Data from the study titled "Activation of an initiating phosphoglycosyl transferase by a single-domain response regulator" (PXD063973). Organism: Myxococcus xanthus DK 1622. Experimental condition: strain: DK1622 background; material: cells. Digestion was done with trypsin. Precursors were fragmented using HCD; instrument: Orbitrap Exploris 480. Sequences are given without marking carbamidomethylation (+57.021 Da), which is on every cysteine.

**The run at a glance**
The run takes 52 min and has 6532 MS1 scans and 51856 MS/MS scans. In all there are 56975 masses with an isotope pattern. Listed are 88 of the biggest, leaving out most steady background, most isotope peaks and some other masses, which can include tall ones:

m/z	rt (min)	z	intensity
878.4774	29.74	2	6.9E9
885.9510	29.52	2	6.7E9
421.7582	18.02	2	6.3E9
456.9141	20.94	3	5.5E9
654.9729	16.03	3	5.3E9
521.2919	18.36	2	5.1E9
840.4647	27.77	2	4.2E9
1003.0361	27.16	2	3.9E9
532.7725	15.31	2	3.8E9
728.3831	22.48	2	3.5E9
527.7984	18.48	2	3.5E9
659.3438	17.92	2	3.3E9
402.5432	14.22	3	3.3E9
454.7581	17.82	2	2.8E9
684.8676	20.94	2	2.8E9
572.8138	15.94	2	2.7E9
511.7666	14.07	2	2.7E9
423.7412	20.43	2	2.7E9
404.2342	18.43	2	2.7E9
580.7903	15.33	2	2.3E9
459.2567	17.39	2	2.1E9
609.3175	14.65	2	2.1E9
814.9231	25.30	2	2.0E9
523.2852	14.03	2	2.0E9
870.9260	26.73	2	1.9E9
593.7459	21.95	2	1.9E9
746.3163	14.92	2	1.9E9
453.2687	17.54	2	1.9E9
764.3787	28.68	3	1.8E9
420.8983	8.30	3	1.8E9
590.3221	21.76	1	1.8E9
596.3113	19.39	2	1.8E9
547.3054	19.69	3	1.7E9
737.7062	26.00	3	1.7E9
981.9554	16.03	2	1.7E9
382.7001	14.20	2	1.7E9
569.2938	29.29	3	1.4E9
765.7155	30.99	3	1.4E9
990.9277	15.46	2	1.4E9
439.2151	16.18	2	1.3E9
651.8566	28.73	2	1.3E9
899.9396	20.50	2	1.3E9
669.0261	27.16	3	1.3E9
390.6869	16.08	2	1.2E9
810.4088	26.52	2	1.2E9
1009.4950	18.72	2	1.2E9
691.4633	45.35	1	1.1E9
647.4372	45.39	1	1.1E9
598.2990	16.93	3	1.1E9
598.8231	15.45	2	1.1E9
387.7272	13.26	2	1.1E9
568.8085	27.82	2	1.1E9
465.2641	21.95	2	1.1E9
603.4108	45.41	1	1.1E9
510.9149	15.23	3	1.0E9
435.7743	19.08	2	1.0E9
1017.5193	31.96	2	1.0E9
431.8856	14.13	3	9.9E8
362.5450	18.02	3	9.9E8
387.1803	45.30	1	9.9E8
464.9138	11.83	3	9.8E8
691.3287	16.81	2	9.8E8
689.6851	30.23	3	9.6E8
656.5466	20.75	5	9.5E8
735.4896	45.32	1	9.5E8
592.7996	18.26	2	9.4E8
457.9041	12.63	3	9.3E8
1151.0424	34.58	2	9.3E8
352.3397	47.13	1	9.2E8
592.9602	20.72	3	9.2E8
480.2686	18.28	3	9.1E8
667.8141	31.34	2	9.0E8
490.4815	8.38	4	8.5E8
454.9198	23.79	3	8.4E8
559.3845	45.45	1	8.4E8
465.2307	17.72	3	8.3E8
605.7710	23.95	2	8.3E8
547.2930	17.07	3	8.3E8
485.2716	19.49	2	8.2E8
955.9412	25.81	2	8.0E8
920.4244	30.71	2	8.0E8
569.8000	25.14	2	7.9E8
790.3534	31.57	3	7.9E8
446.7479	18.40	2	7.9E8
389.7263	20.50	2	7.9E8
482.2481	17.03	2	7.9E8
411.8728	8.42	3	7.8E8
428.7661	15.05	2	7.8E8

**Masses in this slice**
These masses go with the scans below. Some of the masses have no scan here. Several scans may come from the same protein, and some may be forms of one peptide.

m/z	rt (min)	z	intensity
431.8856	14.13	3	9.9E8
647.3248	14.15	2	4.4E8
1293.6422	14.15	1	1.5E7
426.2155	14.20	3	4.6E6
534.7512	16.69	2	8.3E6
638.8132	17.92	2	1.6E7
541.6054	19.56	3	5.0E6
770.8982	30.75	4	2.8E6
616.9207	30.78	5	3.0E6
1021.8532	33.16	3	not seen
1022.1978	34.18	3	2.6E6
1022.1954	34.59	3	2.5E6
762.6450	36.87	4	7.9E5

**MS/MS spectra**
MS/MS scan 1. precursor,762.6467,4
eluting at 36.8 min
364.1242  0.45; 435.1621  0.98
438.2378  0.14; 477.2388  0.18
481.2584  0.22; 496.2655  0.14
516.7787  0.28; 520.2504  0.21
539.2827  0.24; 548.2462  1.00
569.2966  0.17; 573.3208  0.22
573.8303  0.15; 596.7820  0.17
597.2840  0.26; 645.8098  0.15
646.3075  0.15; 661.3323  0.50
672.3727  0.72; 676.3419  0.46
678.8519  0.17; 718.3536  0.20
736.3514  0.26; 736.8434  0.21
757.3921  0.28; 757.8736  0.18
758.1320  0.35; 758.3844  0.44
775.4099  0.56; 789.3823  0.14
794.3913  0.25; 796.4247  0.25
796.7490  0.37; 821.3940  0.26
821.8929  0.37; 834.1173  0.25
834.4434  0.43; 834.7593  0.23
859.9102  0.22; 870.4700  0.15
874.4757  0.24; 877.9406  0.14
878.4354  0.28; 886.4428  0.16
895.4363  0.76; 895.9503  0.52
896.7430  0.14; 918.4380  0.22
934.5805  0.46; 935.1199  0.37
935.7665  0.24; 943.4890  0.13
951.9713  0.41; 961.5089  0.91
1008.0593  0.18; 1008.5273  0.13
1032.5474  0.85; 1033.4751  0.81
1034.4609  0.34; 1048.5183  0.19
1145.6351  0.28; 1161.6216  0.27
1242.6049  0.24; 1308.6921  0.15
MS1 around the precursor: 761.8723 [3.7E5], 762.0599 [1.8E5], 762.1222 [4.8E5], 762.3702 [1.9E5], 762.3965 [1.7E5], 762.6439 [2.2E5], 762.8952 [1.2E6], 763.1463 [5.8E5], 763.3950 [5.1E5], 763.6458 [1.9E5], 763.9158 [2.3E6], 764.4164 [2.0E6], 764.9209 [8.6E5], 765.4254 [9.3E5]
Marked peaks: y3+ +YQK 438.2378, y4+ +T 539.2827, y5+ +H 676.3419, y6+ +V 775.4099, y7+ +V 874.4757, y8+ +S 961.5089, y8++ 481.2584, y9+ +A 1032.5474, y9++ 516.7787, y10+ +L 1145.6351, y10++ 573.3208, y18++ 1008.0593, y18+++ 672.3727, y22+++ 796.4247, y23+++ +L 834.1173, b3+ +[Gln->pyro-Glu]-QHD 364.1242, b4+ +A 435.1621, b5+ +L 548.2462, b6+ +L 661.3323, b7+ +G 718.3536, b8+ +A 789.3823, b9+ +E 918.4380, b10+ +D 1033.4751, b15++ 794.3913, b16++ +M 859.9102, b17++ +A 895.4363, b17+++ 597.2840, b18++ +L 951.9713, b19++ +L 1008.5273, b22+++ +ASV 758.3844, y6-H2O+ 757.3921, y8-H2O+ 943.4890, a5+ 520.2504, parent-H2O++++ 758.1320
Best hit: [Gln->pyro-Glu]-QHDALLGAEDPKLSEMALLASVVHTYQK
Confidence: 0.99

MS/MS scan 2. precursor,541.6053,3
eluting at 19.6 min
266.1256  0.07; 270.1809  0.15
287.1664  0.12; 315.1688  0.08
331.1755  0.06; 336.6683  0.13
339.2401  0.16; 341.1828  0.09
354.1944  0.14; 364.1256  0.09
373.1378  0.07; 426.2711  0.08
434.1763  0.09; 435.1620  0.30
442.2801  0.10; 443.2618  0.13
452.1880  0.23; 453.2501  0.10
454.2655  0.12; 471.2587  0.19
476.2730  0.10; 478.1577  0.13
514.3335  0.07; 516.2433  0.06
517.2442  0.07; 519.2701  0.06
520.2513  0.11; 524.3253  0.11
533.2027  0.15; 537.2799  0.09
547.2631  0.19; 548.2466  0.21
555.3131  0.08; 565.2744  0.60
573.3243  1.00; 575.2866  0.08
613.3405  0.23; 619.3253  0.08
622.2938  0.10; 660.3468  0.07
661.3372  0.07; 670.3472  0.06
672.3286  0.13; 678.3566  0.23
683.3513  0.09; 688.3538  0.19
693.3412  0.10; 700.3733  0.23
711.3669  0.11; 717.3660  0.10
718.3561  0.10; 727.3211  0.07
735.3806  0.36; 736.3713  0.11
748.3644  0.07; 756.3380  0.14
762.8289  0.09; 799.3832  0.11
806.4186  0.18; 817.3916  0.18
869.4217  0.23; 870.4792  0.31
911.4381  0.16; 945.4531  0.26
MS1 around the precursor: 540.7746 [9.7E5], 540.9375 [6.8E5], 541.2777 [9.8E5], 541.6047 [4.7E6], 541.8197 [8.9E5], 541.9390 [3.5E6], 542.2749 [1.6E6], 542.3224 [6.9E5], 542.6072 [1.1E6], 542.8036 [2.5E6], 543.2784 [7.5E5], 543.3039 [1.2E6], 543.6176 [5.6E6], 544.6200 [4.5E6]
Marked peaks: y4+ 476.2730, y5+ +P 573.3243, y5++ 287.1664, y6+ +D 688.3538, y7+ +E 817.3916, y9+ +GA 945.4531, b2+ +QH 266.1256, b4+ +DA 452.1880, b5+ +L 565.2744, b6+ +L 678.3566, b7+ +G 735.3806, b8+ +A 806.4186, y5-H2O+ 555.3131, y6-H2O+ 670.3472, y7-H2O+ 799.3832, b3-NH3+ 364.1256, b4-H2O+ 434.1763, b4-NH3+ 435.1620, b5-H2O+ 547.2631, b5-NH3+ 548.2466, b6-H2O+ 660.3468, b6-NH3+ 661.3372, b7-H2O+ 717.3660, b7-NH3+ 718.3561, a5+ 537.2799, internal-PKL 339.2401, internal-DPK 341.1828, internal-GAED 373.1378, internal-PKLS 426.2711, internal-DPKL 454.2655
Best hit: QHDALLGAEDPKLSE
Confidence: 0.99

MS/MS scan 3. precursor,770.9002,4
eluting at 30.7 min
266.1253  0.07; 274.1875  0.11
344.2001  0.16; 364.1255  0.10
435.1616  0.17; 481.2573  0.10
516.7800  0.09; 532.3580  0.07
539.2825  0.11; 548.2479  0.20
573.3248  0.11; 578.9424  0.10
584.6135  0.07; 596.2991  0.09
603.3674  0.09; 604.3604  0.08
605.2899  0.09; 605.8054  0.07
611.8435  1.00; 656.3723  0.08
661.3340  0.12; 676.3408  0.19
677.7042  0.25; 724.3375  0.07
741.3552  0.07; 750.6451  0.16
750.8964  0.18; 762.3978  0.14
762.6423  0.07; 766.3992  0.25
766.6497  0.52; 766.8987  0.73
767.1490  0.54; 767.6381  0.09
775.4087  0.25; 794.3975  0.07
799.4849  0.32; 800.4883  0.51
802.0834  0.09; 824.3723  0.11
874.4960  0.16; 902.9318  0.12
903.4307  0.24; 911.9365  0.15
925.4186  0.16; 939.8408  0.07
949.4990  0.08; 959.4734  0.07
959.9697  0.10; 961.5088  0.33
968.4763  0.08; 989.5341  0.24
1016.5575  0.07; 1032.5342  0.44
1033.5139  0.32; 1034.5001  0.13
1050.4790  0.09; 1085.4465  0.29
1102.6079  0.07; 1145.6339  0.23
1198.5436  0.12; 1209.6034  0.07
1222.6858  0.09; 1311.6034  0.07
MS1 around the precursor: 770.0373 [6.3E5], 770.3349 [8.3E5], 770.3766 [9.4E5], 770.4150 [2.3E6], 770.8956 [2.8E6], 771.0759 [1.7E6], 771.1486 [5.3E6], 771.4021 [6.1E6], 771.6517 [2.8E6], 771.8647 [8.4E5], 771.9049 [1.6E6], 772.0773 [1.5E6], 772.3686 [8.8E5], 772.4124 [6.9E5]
Against scan 1, this peptide measures about 33.01 Da heavier. Shared peaks include that scan's y5+, y6+, y8+, y8++, y9+, y9++, y10+ and y10++. Shifted by that mass, divided by the ion's charge: scan 1's b17++ to 911.9365, b18++ to 968.4763.
Marked peaks: y4+ 539.2825, y5+ +H 676.3408, y6+ +V 775.4087, y8+ +SV 961.5088, y8++ 481.2573, y9+ +A 1032.5342, y9++ 516.7800, y10+ +L 1145.6339, y10++ 573.3248, y18+++ 677.7042, b2+ +QH 266.1253, b10+ 1050.4790, b16+++ 584.6135, b17++ +A 911.9365, b18++ +L 968.4763, y12-H2O++ 656.3723, b3-NH3+ 364.1255, b4-NH3+ 435.1616, b5-NH3+ 548.2479, b6-NH3+ 661.3340, b15-NH3++ 794.3975, b17-H2O++ 902.9318, b17-NH3++ 903.4307, b18-H2O++ 959.4734, b18-NH3++ 959.9697, parent-H2O++++ 766.3992, parent-NH3++++ 766.6497, parent-NH3++++ iso1 766.8987, parent-NH3++++ iso2 767.1490
Best hit: QHDALLGAEDPKLSEM[Oxidation]ALLASVVHTYQK
Confidence: 0.90

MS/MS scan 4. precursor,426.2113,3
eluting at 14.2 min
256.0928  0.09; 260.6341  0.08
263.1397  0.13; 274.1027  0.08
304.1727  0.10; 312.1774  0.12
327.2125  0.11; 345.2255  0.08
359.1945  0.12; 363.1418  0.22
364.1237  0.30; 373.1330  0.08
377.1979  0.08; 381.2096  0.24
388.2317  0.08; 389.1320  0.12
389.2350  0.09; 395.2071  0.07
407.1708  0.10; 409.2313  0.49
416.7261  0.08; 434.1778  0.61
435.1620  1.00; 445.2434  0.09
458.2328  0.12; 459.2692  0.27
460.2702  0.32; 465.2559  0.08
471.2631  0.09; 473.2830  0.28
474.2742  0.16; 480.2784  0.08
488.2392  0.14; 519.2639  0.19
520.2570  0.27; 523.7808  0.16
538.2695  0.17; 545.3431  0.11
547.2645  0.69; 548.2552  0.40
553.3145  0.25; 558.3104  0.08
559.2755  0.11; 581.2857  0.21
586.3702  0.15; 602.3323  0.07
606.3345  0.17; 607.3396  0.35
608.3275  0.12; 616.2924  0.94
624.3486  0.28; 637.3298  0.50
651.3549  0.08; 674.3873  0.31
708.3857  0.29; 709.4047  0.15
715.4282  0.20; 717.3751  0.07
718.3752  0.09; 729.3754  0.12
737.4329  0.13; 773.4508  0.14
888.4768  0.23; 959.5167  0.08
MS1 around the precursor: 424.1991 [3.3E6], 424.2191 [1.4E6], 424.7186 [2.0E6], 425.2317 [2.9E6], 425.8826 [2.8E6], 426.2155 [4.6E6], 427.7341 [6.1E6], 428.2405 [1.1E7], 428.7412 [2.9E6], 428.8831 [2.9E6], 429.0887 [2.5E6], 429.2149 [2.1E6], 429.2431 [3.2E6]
Against scan 1, this peptide measures about 1770.95 Da lighter. Recurring here: scan 1's b3+, b4+ and b5+.
Marked peaks: y3+ +DPK 359.1945, y4+ +E 488.2392, y5+ +A 559.2755, y6+ +G 616.2924, y7+ +L 729.3754, b3+ +[Gln->pyro-Glu]-QHD 364.1237, b4+ +A 435.1620, b5+ +L 548.2552, a4+ 407.1708
Best hit: [Gln->pyro-Glu]-QHDALLGAEDPK
Confidence: 0.99

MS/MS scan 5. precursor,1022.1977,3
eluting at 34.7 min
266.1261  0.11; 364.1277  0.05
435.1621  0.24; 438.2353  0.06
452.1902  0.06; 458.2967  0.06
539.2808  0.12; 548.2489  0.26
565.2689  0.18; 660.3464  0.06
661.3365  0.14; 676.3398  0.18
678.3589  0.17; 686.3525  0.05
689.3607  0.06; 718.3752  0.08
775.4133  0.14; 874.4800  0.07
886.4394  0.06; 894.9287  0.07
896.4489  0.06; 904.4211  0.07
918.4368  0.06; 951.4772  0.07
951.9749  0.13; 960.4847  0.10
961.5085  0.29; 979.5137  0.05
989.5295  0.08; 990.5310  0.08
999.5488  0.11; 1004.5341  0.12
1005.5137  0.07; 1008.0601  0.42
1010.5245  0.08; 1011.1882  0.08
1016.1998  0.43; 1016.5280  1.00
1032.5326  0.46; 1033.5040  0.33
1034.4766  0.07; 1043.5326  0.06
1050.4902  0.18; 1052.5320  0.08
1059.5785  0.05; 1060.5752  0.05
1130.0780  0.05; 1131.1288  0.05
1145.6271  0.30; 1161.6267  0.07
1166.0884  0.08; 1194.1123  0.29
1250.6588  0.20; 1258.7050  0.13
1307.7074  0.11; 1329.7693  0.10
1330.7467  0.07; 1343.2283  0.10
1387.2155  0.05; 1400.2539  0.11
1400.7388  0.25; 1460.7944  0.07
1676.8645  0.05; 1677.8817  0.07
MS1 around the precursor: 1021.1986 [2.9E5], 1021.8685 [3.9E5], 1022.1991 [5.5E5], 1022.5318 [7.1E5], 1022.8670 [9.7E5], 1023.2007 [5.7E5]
Compared with scan 3, this peptide measures about 16.00 Da lighter. Recurring here: scan 3's b2+, b10+, y4+, y5+, y6+, y8+, y9+ and y10+. Moved by the same mass, divided by the ion's charge: that scan's b18++ to 960.4847.
Marked peaks: y3+ +YQK 438.2353, y4+ +T 539.2808, y5+ +H 676.3398, y6+ +V 775.4133, y7+ +V 874.4800, y8+ +S 961.5085, y9+ +A 1032.5326, y10+ +L 1145.6271, y11+ +L 1258.7050, y12+ +A 1329.7693, y13+ +M 1460.7944, y15+ +SE 1676.8645, y18++ +PKL 1008.0601, y20++ +ED 1130.0780, y22++ +GA 1194.1123, y23++ +L 1250.6588, y26++ +DAL 1400.2539, y27+++ +H 979.5137, b2+ +QH 266.1261, b4+ +DA 452.1902, b5+ +L 565.2689, b6+ +L 678.3589, b10+ 1050.4902, b18++ 960.4847, b20++ +LA 1052.5320, y18-NH3++ 999.5488, b3-NH3+ 364.1277, b4-NH3+ 435.1621, b5-NH3+ 548.2489, b6-H2O+ 660.3464, b6-NH3+ 661.3365, b9-NH3+ 918.4368, b13-NH3++ 686.3525, b17-H2O++ 894.9287, b18-H2O++ 951.4772, b18-NH3++ 951.9749, b20-H2O++ 1043.5326, b26-NH3++ 1387.2155, parent-H2O+++ 1016.1998, parent-NH3+++ 1016.5280, y15+ iso1 1677.8817
Best hit: QHDALLGAEDPKLSEMALLASVVHTYQK
Confidence: 0.99

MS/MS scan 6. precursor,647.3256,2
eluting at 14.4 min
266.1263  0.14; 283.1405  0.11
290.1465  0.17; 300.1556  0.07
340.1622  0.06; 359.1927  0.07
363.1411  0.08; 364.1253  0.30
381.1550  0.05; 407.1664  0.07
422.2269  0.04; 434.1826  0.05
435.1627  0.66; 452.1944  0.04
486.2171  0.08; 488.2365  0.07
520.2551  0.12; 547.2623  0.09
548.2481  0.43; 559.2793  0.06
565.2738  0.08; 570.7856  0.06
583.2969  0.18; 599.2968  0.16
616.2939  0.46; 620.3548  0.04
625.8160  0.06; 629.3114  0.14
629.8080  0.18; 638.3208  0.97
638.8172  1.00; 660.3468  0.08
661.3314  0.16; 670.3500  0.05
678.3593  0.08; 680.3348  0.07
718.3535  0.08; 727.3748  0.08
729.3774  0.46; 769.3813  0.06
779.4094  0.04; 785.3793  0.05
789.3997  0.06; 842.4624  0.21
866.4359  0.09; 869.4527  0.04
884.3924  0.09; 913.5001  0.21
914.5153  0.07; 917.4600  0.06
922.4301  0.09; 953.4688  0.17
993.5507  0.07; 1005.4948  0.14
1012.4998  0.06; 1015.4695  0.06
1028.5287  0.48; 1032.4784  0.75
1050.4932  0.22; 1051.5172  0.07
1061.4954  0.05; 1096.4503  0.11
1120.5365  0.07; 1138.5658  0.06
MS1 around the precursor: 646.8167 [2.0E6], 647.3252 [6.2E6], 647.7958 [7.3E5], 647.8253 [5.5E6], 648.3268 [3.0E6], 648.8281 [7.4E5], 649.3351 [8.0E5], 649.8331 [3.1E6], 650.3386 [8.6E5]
Compared with scan 4, the neutral mass is about 17.02 Da heavier. Shared peaks include that scan's y3+, y4+, y5+, y6+ and y7+. Moved by the same mass: scan 4's b3+ to 381.1550, b4+ to 452.1944, b5+ to 565.2738.
Marked peaks: y3+ +DPK 359.1927, y4+ +E 488.2365, y5+ +A 559.2793, y6+ +G 616.2939, y7+ +L 729.3774, y8+ +L 842.4624, y9+ +A 913.5001, y10+ +D 1028.5287, y11++ +H 583.2969, b2+ +QH 266.1263, b3+ +D 381.1550, b4+ +A 452.1944, b5+ +L 565.2738, b6+ +L 678.3593, b10+ 1050.4932, b3-H2O+ 363.1411, b3-NH3+ 364.1253, b4-H2O+ 434.1826, b4-NH3+ 435.1627, b5-H2O+ 547.2623, b5-NH3+ 548.2481, b6-H2O+ 660.3468, b6-NH3+ 661.3314, b7-NH3+ 718.3535, b8-NH3+ 789.3997, b9-H2O+ 917.4600, b10-H2O+ 1032.4784, parent-H2O++ 638.3208, parent-NH3++ 638.8172, internal-DAL 300.1556
Best hit: QHDALLGAEDPK
Confidence: 0.99

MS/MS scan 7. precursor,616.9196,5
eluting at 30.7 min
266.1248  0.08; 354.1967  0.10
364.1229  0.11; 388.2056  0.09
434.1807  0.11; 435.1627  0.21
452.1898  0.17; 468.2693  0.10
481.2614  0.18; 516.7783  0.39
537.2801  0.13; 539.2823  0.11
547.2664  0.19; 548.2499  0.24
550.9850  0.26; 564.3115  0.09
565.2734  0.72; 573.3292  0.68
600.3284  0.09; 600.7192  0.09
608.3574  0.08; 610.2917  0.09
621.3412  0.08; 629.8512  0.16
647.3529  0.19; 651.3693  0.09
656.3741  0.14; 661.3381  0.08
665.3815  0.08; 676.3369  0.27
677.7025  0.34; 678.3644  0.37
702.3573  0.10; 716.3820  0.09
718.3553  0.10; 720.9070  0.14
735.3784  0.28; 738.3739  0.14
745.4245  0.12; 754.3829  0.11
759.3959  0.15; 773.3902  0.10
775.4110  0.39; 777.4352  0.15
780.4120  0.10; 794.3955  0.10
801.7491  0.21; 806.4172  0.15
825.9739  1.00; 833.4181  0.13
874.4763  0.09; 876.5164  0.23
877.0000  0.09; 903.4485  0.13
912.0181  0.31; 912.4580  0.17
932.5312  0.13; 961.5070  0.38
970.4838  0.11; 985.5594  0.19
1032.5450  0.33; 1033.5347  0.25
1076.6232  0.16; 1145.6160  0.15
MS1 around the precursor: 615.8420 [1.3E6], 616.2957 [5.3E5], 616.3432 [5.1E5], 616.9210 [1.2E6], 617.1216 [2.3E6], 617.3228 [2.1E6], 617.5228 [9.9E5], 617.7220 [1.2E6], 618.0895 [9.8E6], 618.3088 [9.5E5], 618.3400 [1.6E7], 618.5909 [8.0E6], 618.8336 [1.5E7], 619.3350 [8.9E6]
The same neutral mass as scan 3, in a different charge state and at about the same time. Recurring here: that scan's y5+, y6+, y8+, y8++, y9+, y9++, y10+ and y18+++.
Marked peaks: y4+ 539.2823, y5+ +H 676.3369, y6+ +V 775.4110, y6++ 388.2056, y7+ +V 874.4763, y8+ +S 961.5070, y8++ 481.2614, y9+ +A 1032.5450, y9++ 516.7783, y10+ +L 1145.6160, y12++ +AL 665.3815, y18+++ 677.7025, y22+++ 801.7491, b2+ +QH 266.1248, b4+ +DA 452.1898, b5+ +L 565.2734, b6+ +L 678.3644, b7+ +G 735.3784, b8+ +A 806.4172, b14++ 738.3739, y10-H2O++ 564.3115, y11-NH3++ 621.3412, y12-H2O++ 656.3741, b3-NH3+ 364.1229, b4-H2O+ 434.1807, b4-NH3+ 435.1627, b5-H2O+ 547.2664, b5-NH3+ 548.2499, b6-NH3+ 661.3381, b7-NH3+ 718.3553, b15-NH3++ 794.3955, a5+ 537.2801
Best hit: QHDALLGAEDPKLSEM[Oxidation]ALLASVVHTYQK
Confidence: 0.99

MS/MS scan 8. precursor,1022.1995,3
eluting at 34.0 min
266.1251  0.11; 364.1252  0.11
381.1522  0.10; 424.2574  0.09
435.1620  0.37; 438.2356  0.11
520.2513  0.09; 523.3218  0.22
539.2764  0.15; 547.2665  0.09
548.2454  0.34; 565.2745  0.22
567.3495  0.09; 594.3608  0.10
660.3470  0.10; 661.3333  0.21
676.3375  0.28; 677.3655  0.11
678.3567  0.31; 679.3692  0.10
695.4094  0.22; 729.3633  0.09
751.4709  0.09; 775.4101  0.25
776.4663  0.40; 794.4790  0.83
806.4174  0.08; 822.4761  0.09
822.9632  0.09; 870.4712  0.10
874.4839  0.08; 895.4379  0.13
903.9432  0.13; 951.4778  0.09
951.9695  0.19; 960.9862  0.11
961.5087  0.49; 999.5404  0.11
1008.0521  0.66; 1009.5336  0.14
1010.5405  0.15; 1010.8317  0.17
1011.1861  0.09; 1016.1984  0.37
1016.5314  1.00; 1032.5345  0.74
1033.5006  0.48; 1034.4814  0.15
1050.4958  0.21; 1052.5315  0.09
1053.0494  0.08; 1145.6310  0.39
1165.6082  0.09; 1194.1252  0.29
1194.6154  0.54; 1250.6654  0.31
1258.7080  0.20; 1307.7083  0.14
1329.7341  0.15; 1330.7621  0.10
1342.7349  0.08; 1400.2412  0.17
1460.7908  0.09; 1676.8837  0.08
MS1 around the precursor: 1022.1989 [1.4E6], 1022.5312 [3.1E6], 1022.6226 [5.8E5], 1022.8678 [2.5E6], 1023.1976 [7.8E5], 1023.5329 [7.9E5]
The same precursor as scan 5. Recurring here: scan 5's y10+, y11+, y13+, y15+, y18++, y22++, y23++ and y26++.
Marked peaks: y3+ +YQK 438.2356, y4+ +T 539.2764, y5+ +H 676.3375, y6+ +V 775.4101, y7+ +V 874.4839, y8+ +S 961.5087, y9+ +A 1032.5345, y10+ +L 1145.6310, y11+ +L 1258.7080, y12+ +A 1329.7341, y13+ +M 1460.7908, y15+ +SE 1676.8837, y18++ +PKL 1008.0521, y21++ +AED 1165.6082, y22++ +G 1194.1252, y23++ +L 1250.6654, y25++ +AL 1342.7349, y26++ +D 1400.2412, b2+ +QH 266.1251, b3+ +D 381.1522, b5+ +AL 565.2745, b6+ +L 678.3567, b8+ +GA 806.4174, b10+ +ED 1050.4958, b17++ 903.9432, b20++ +LLA 1052.5315, y18-NH3++ 999.5404, b3-NH3+ 364.1252, b4-NH3+ 435.1620, b5-H2O+ 547.2665, b5-NH3+ 548.2454, b6-H2O+ 660.3470, b6-NH3+ 661.3333, b14-H2O++ 729.3633, b17-NH3++ 895.4379, b18-H2O++ 951.4778, b18-NH3++ 951.9695, parent-H2O+++ 1016.1984, parent-NH3+++ 1016.5314
Best hit: QHDALLGAEDPKLSEMALLASVVHTYQK
Confidence: 0.99

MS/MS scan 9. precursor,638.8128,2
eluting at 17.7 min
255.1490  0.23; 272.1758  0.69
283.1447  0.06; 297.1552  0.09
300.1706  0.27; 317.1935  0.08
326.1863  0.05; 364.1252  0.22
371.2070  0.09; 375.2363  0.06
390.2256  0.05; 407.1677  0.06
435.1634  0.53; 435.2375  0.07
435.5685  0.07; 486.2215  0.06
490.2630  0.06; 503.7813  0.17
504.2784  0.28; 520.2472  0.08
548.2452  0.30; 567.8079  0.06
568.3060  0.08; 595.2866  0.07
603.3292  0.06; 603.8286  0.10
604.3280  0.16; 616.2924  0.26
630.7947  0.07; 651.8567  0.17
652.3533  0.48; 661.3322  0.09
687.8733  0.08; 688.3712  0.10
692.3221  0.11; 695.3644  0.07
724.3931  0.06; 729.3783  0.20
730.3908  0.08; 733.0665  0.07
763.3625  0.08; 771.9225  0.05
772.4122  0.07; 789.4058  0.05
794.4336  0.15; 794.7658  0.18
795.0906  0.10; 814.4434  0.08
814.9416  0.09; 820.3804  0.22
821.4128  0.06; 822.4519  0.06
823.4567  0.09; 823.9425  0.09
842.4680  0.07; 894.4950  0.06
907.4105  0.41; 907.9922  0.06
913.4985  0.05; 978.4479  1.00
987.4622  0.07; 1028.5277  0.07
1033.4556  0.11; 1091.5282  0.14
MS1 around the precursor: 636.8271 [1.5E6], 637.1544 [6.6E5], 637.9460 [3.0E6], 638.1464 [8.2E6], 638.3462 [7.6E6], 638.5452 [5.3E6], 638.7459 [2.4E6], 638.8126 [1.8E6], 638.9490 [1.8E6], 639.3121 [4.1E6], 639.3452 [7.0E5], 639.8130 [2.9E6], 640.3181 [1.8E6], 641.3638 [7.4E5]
Same neutral mass as scan 4, in a different charge state, but 3 min later. Shared peaks include that scan's b3+, b4+, b5+, y6+ and y7+.
Marked peaks: y6+ 616.2924, y7+ +L 729.3783, y8+ +L 842.4680, y9+ +A 913.4985, y10+ +D 1028.5277, b3+ +[Gln->pyro-Glu]-QHD 364.1252, b4+ +A 435.1634, b5+ +L 548.2452, b6+ +L 661.3322, b10+ 1033.4556, a4+ 407.1677
Best hit: [Gln->pyro-Glu]-QHDALLGAEDPK
Confidence: 0.99

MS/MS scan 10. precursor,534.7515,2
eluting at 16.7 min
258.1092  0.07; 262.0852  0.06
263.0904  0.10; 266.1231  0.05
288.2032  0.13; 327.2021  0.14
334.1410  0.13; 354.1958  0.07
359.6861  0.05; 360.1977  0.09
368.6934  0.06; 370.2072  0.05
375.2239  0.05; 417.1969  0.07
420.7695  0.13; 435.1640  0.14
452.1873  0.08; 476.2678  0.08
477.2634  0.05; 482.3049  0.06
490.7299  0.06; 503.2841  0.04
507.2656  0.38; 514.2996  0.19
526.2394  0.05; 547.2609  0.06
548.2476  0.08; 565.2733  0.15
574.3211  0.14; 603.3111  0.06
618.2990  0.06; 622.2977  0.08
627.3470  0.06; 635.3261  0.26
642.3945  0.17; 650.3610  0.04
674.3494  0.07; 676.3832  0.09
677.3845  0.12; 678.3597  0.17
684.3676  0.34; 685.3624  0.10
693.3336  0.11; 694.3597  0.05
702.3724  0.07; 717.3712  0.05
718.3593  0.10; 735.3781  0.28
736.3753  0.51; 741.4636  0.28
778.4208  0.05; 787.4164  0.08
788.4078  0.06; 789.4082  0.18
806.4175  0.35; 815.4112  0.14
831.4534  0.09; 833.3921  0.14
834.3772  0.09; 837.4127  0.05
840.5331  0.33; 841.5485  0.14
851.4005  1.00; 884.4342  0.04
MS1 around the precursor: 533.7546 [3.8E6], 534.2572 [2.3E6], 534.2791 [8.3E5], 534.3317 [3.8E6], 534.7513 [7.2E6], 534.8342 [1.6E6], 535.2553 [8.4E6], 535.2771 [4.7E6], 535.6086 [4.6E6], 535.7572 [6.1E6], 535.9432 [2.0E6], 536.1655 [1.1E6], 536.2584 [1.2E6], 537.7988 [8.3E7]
Against scan 6, this peptide measures about 225.15 Da lighter. The peaks in common include scan 6's b2+, b4+, b5+ and b6+. Moved by the same mass: that scan's y4+ to 263.0904 (y2+ here).
Marked peaks: y2+ +ED 263.0904, b2+ +QH 266.1231, b4+ +DA 452.1873, b5+ +L 565.2733, b6+ +L 678.3597, b7+ +G 735.3781, b8+ +A 806.4175, b4-NH3+ 435.1640, b5-H2O+ 547.2609, b5-NH3+ 548.2476, b7-H2O+ 717.3712, b7-NH3+ 718.3593, b7-NH3++ 359.6861, b8-H2O+ 788.4078, a6+ 650.3610, a8+ 778.4208, parent-NH3++ 526.2394, internal-GAE 258.1092
Best hit: QHDALLGAED
Confidence: 0.99

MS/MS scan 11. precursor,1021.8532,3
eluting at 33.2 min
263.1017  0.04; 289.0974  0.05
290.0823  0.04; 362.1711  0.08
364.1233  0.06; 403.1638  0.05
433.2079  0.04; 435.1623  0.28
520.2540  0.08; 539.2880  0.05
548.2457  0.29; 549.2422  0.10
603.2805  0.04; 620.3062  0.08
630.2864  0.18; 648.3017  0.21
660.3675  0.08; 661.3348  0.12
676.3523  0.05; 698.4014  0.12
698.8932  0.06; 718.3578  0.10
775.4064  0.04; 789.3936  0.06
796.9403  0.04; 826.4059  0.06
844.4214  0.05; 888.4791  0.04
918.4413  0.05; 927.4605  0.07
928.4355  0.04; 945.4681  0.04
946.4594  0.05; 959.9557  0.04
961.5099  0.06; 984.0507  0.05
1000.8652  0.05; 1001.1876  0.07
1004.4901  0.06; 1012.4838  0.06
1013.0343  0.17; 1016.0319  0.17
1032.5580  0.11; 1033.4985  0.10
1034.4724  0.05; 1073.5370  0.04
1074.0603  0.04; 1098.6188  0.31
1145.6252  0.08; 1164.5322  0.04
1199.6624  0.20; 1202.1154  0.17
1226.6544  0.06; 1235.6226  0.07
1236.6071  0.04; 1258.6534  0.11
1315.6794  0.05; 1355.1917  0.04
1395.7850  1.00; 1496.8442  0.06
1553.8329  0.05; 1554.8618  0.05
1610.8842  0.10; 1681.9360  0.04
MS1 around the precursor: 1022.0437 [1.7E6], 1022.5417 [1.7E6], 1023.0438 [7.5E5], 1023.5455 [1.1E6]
Compared with scan 1, the neutral mass is about 15.98 Da heavier. Recurring here: that scan's b8+, b9+, y4+, y5+, y6+, y8+, y9+ and y10+. Shifted by that mass, divided by the ion's charge: scan 1's b18++ to 959.9557, y18++ to 1016.0319.
Marked peaks: y4+ 539.2880, y5+ +H 676.3523, y6+ +V 775.4064, y8+ +SV 961.5099, y9+ +A 1032.5580, y10+ +L 1145.6252, y18++ 1016.0319, y22++ 1202.1154, y23++ +L 1258.6534, b3+ +[Gln->pyro-Glu]-QHD 364.1233, b4+ +A 435.1623, b5+ +L 548.2457, b6+ +L 661.3348, b7+ +G 718.3578, b8+ +A 789.3936, b9+ +E 918.4413, b18++ 959.9557, y18-CH4SO++ 984.0507, y23-CH4SO++ 1226.6544, a5+ 520.2540
Best hit: [Gln->pyro-Glu]-QHDALLGAEDPKLSEM[Oxidation]ALLASVVHTYQK
Confidence: 0.99
Probable co-eluting peptide: FDVAGGTPVTPIEVSGEVLR/2 at m/z 1022.04, with b2+ 263.1017, b3+ 362.1711, b4+ 433.2079, b7+ 648.3017, y6+ 660.3675, b9+ 844.4214, y8+ 888.4791, b10+ 945.4681, y10+ 1098.6188, y11+ 1199.6624, y13+ 1395.7850, y16+ 1610.8842

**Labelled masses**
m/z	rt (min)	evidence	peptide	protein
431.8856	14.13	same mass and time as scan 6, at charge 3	QHDALLGAEDPK	pccA
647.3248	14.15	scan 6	QHDALLGAEDPK	pccA
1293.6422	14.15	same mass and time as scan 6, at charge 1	QHDALLGAEDPK	pccA
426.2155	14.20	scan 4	[Gln->pyro-Glu]-QHDALLGAEDPK	pccA
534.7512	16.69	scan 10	QHDALLGAED	pccA
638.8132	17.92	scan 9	[Gln->pyro-Glu]-QHDALLGAEDPK	pccA
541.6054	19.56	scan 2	QHDALLGAEDPKLSE	pccA
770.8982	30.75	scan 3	QHDALLGAEDPKLSEM[Oxidation]ALLASVVHTYQK	pccA
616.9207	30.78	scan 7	QHDALLGAEDPKLSEM[Oxidation]ALLASVVHTYQK	pccA
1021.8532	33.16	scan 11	[Gln->pyro-Glu]-QHDALLGAEDPKLSEM[Oxidation]ALLASVVHTYQK	pccA
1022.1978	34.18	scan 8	QHDALLGAEDPKLSEMALLASVVHTYQK	pccA
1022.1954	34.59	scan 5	QHDALLGAEDPKLSEMALLASVVHTYQK	pccA
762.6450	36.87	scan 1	[Gln->pyro-Glu]-QHDALLGAEDPKLSEMALLASVVHTYQK	pccA

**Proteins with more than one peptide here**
- Scans 1, 2, 3, 4, 5, 6, 7, 8, 9, 10 and 11: 4 peptides of Propionyl-CoA carboxylase, alpha subunit (pccA, Q1DDA2). These scans cover residues 445-472 of its 505 residues.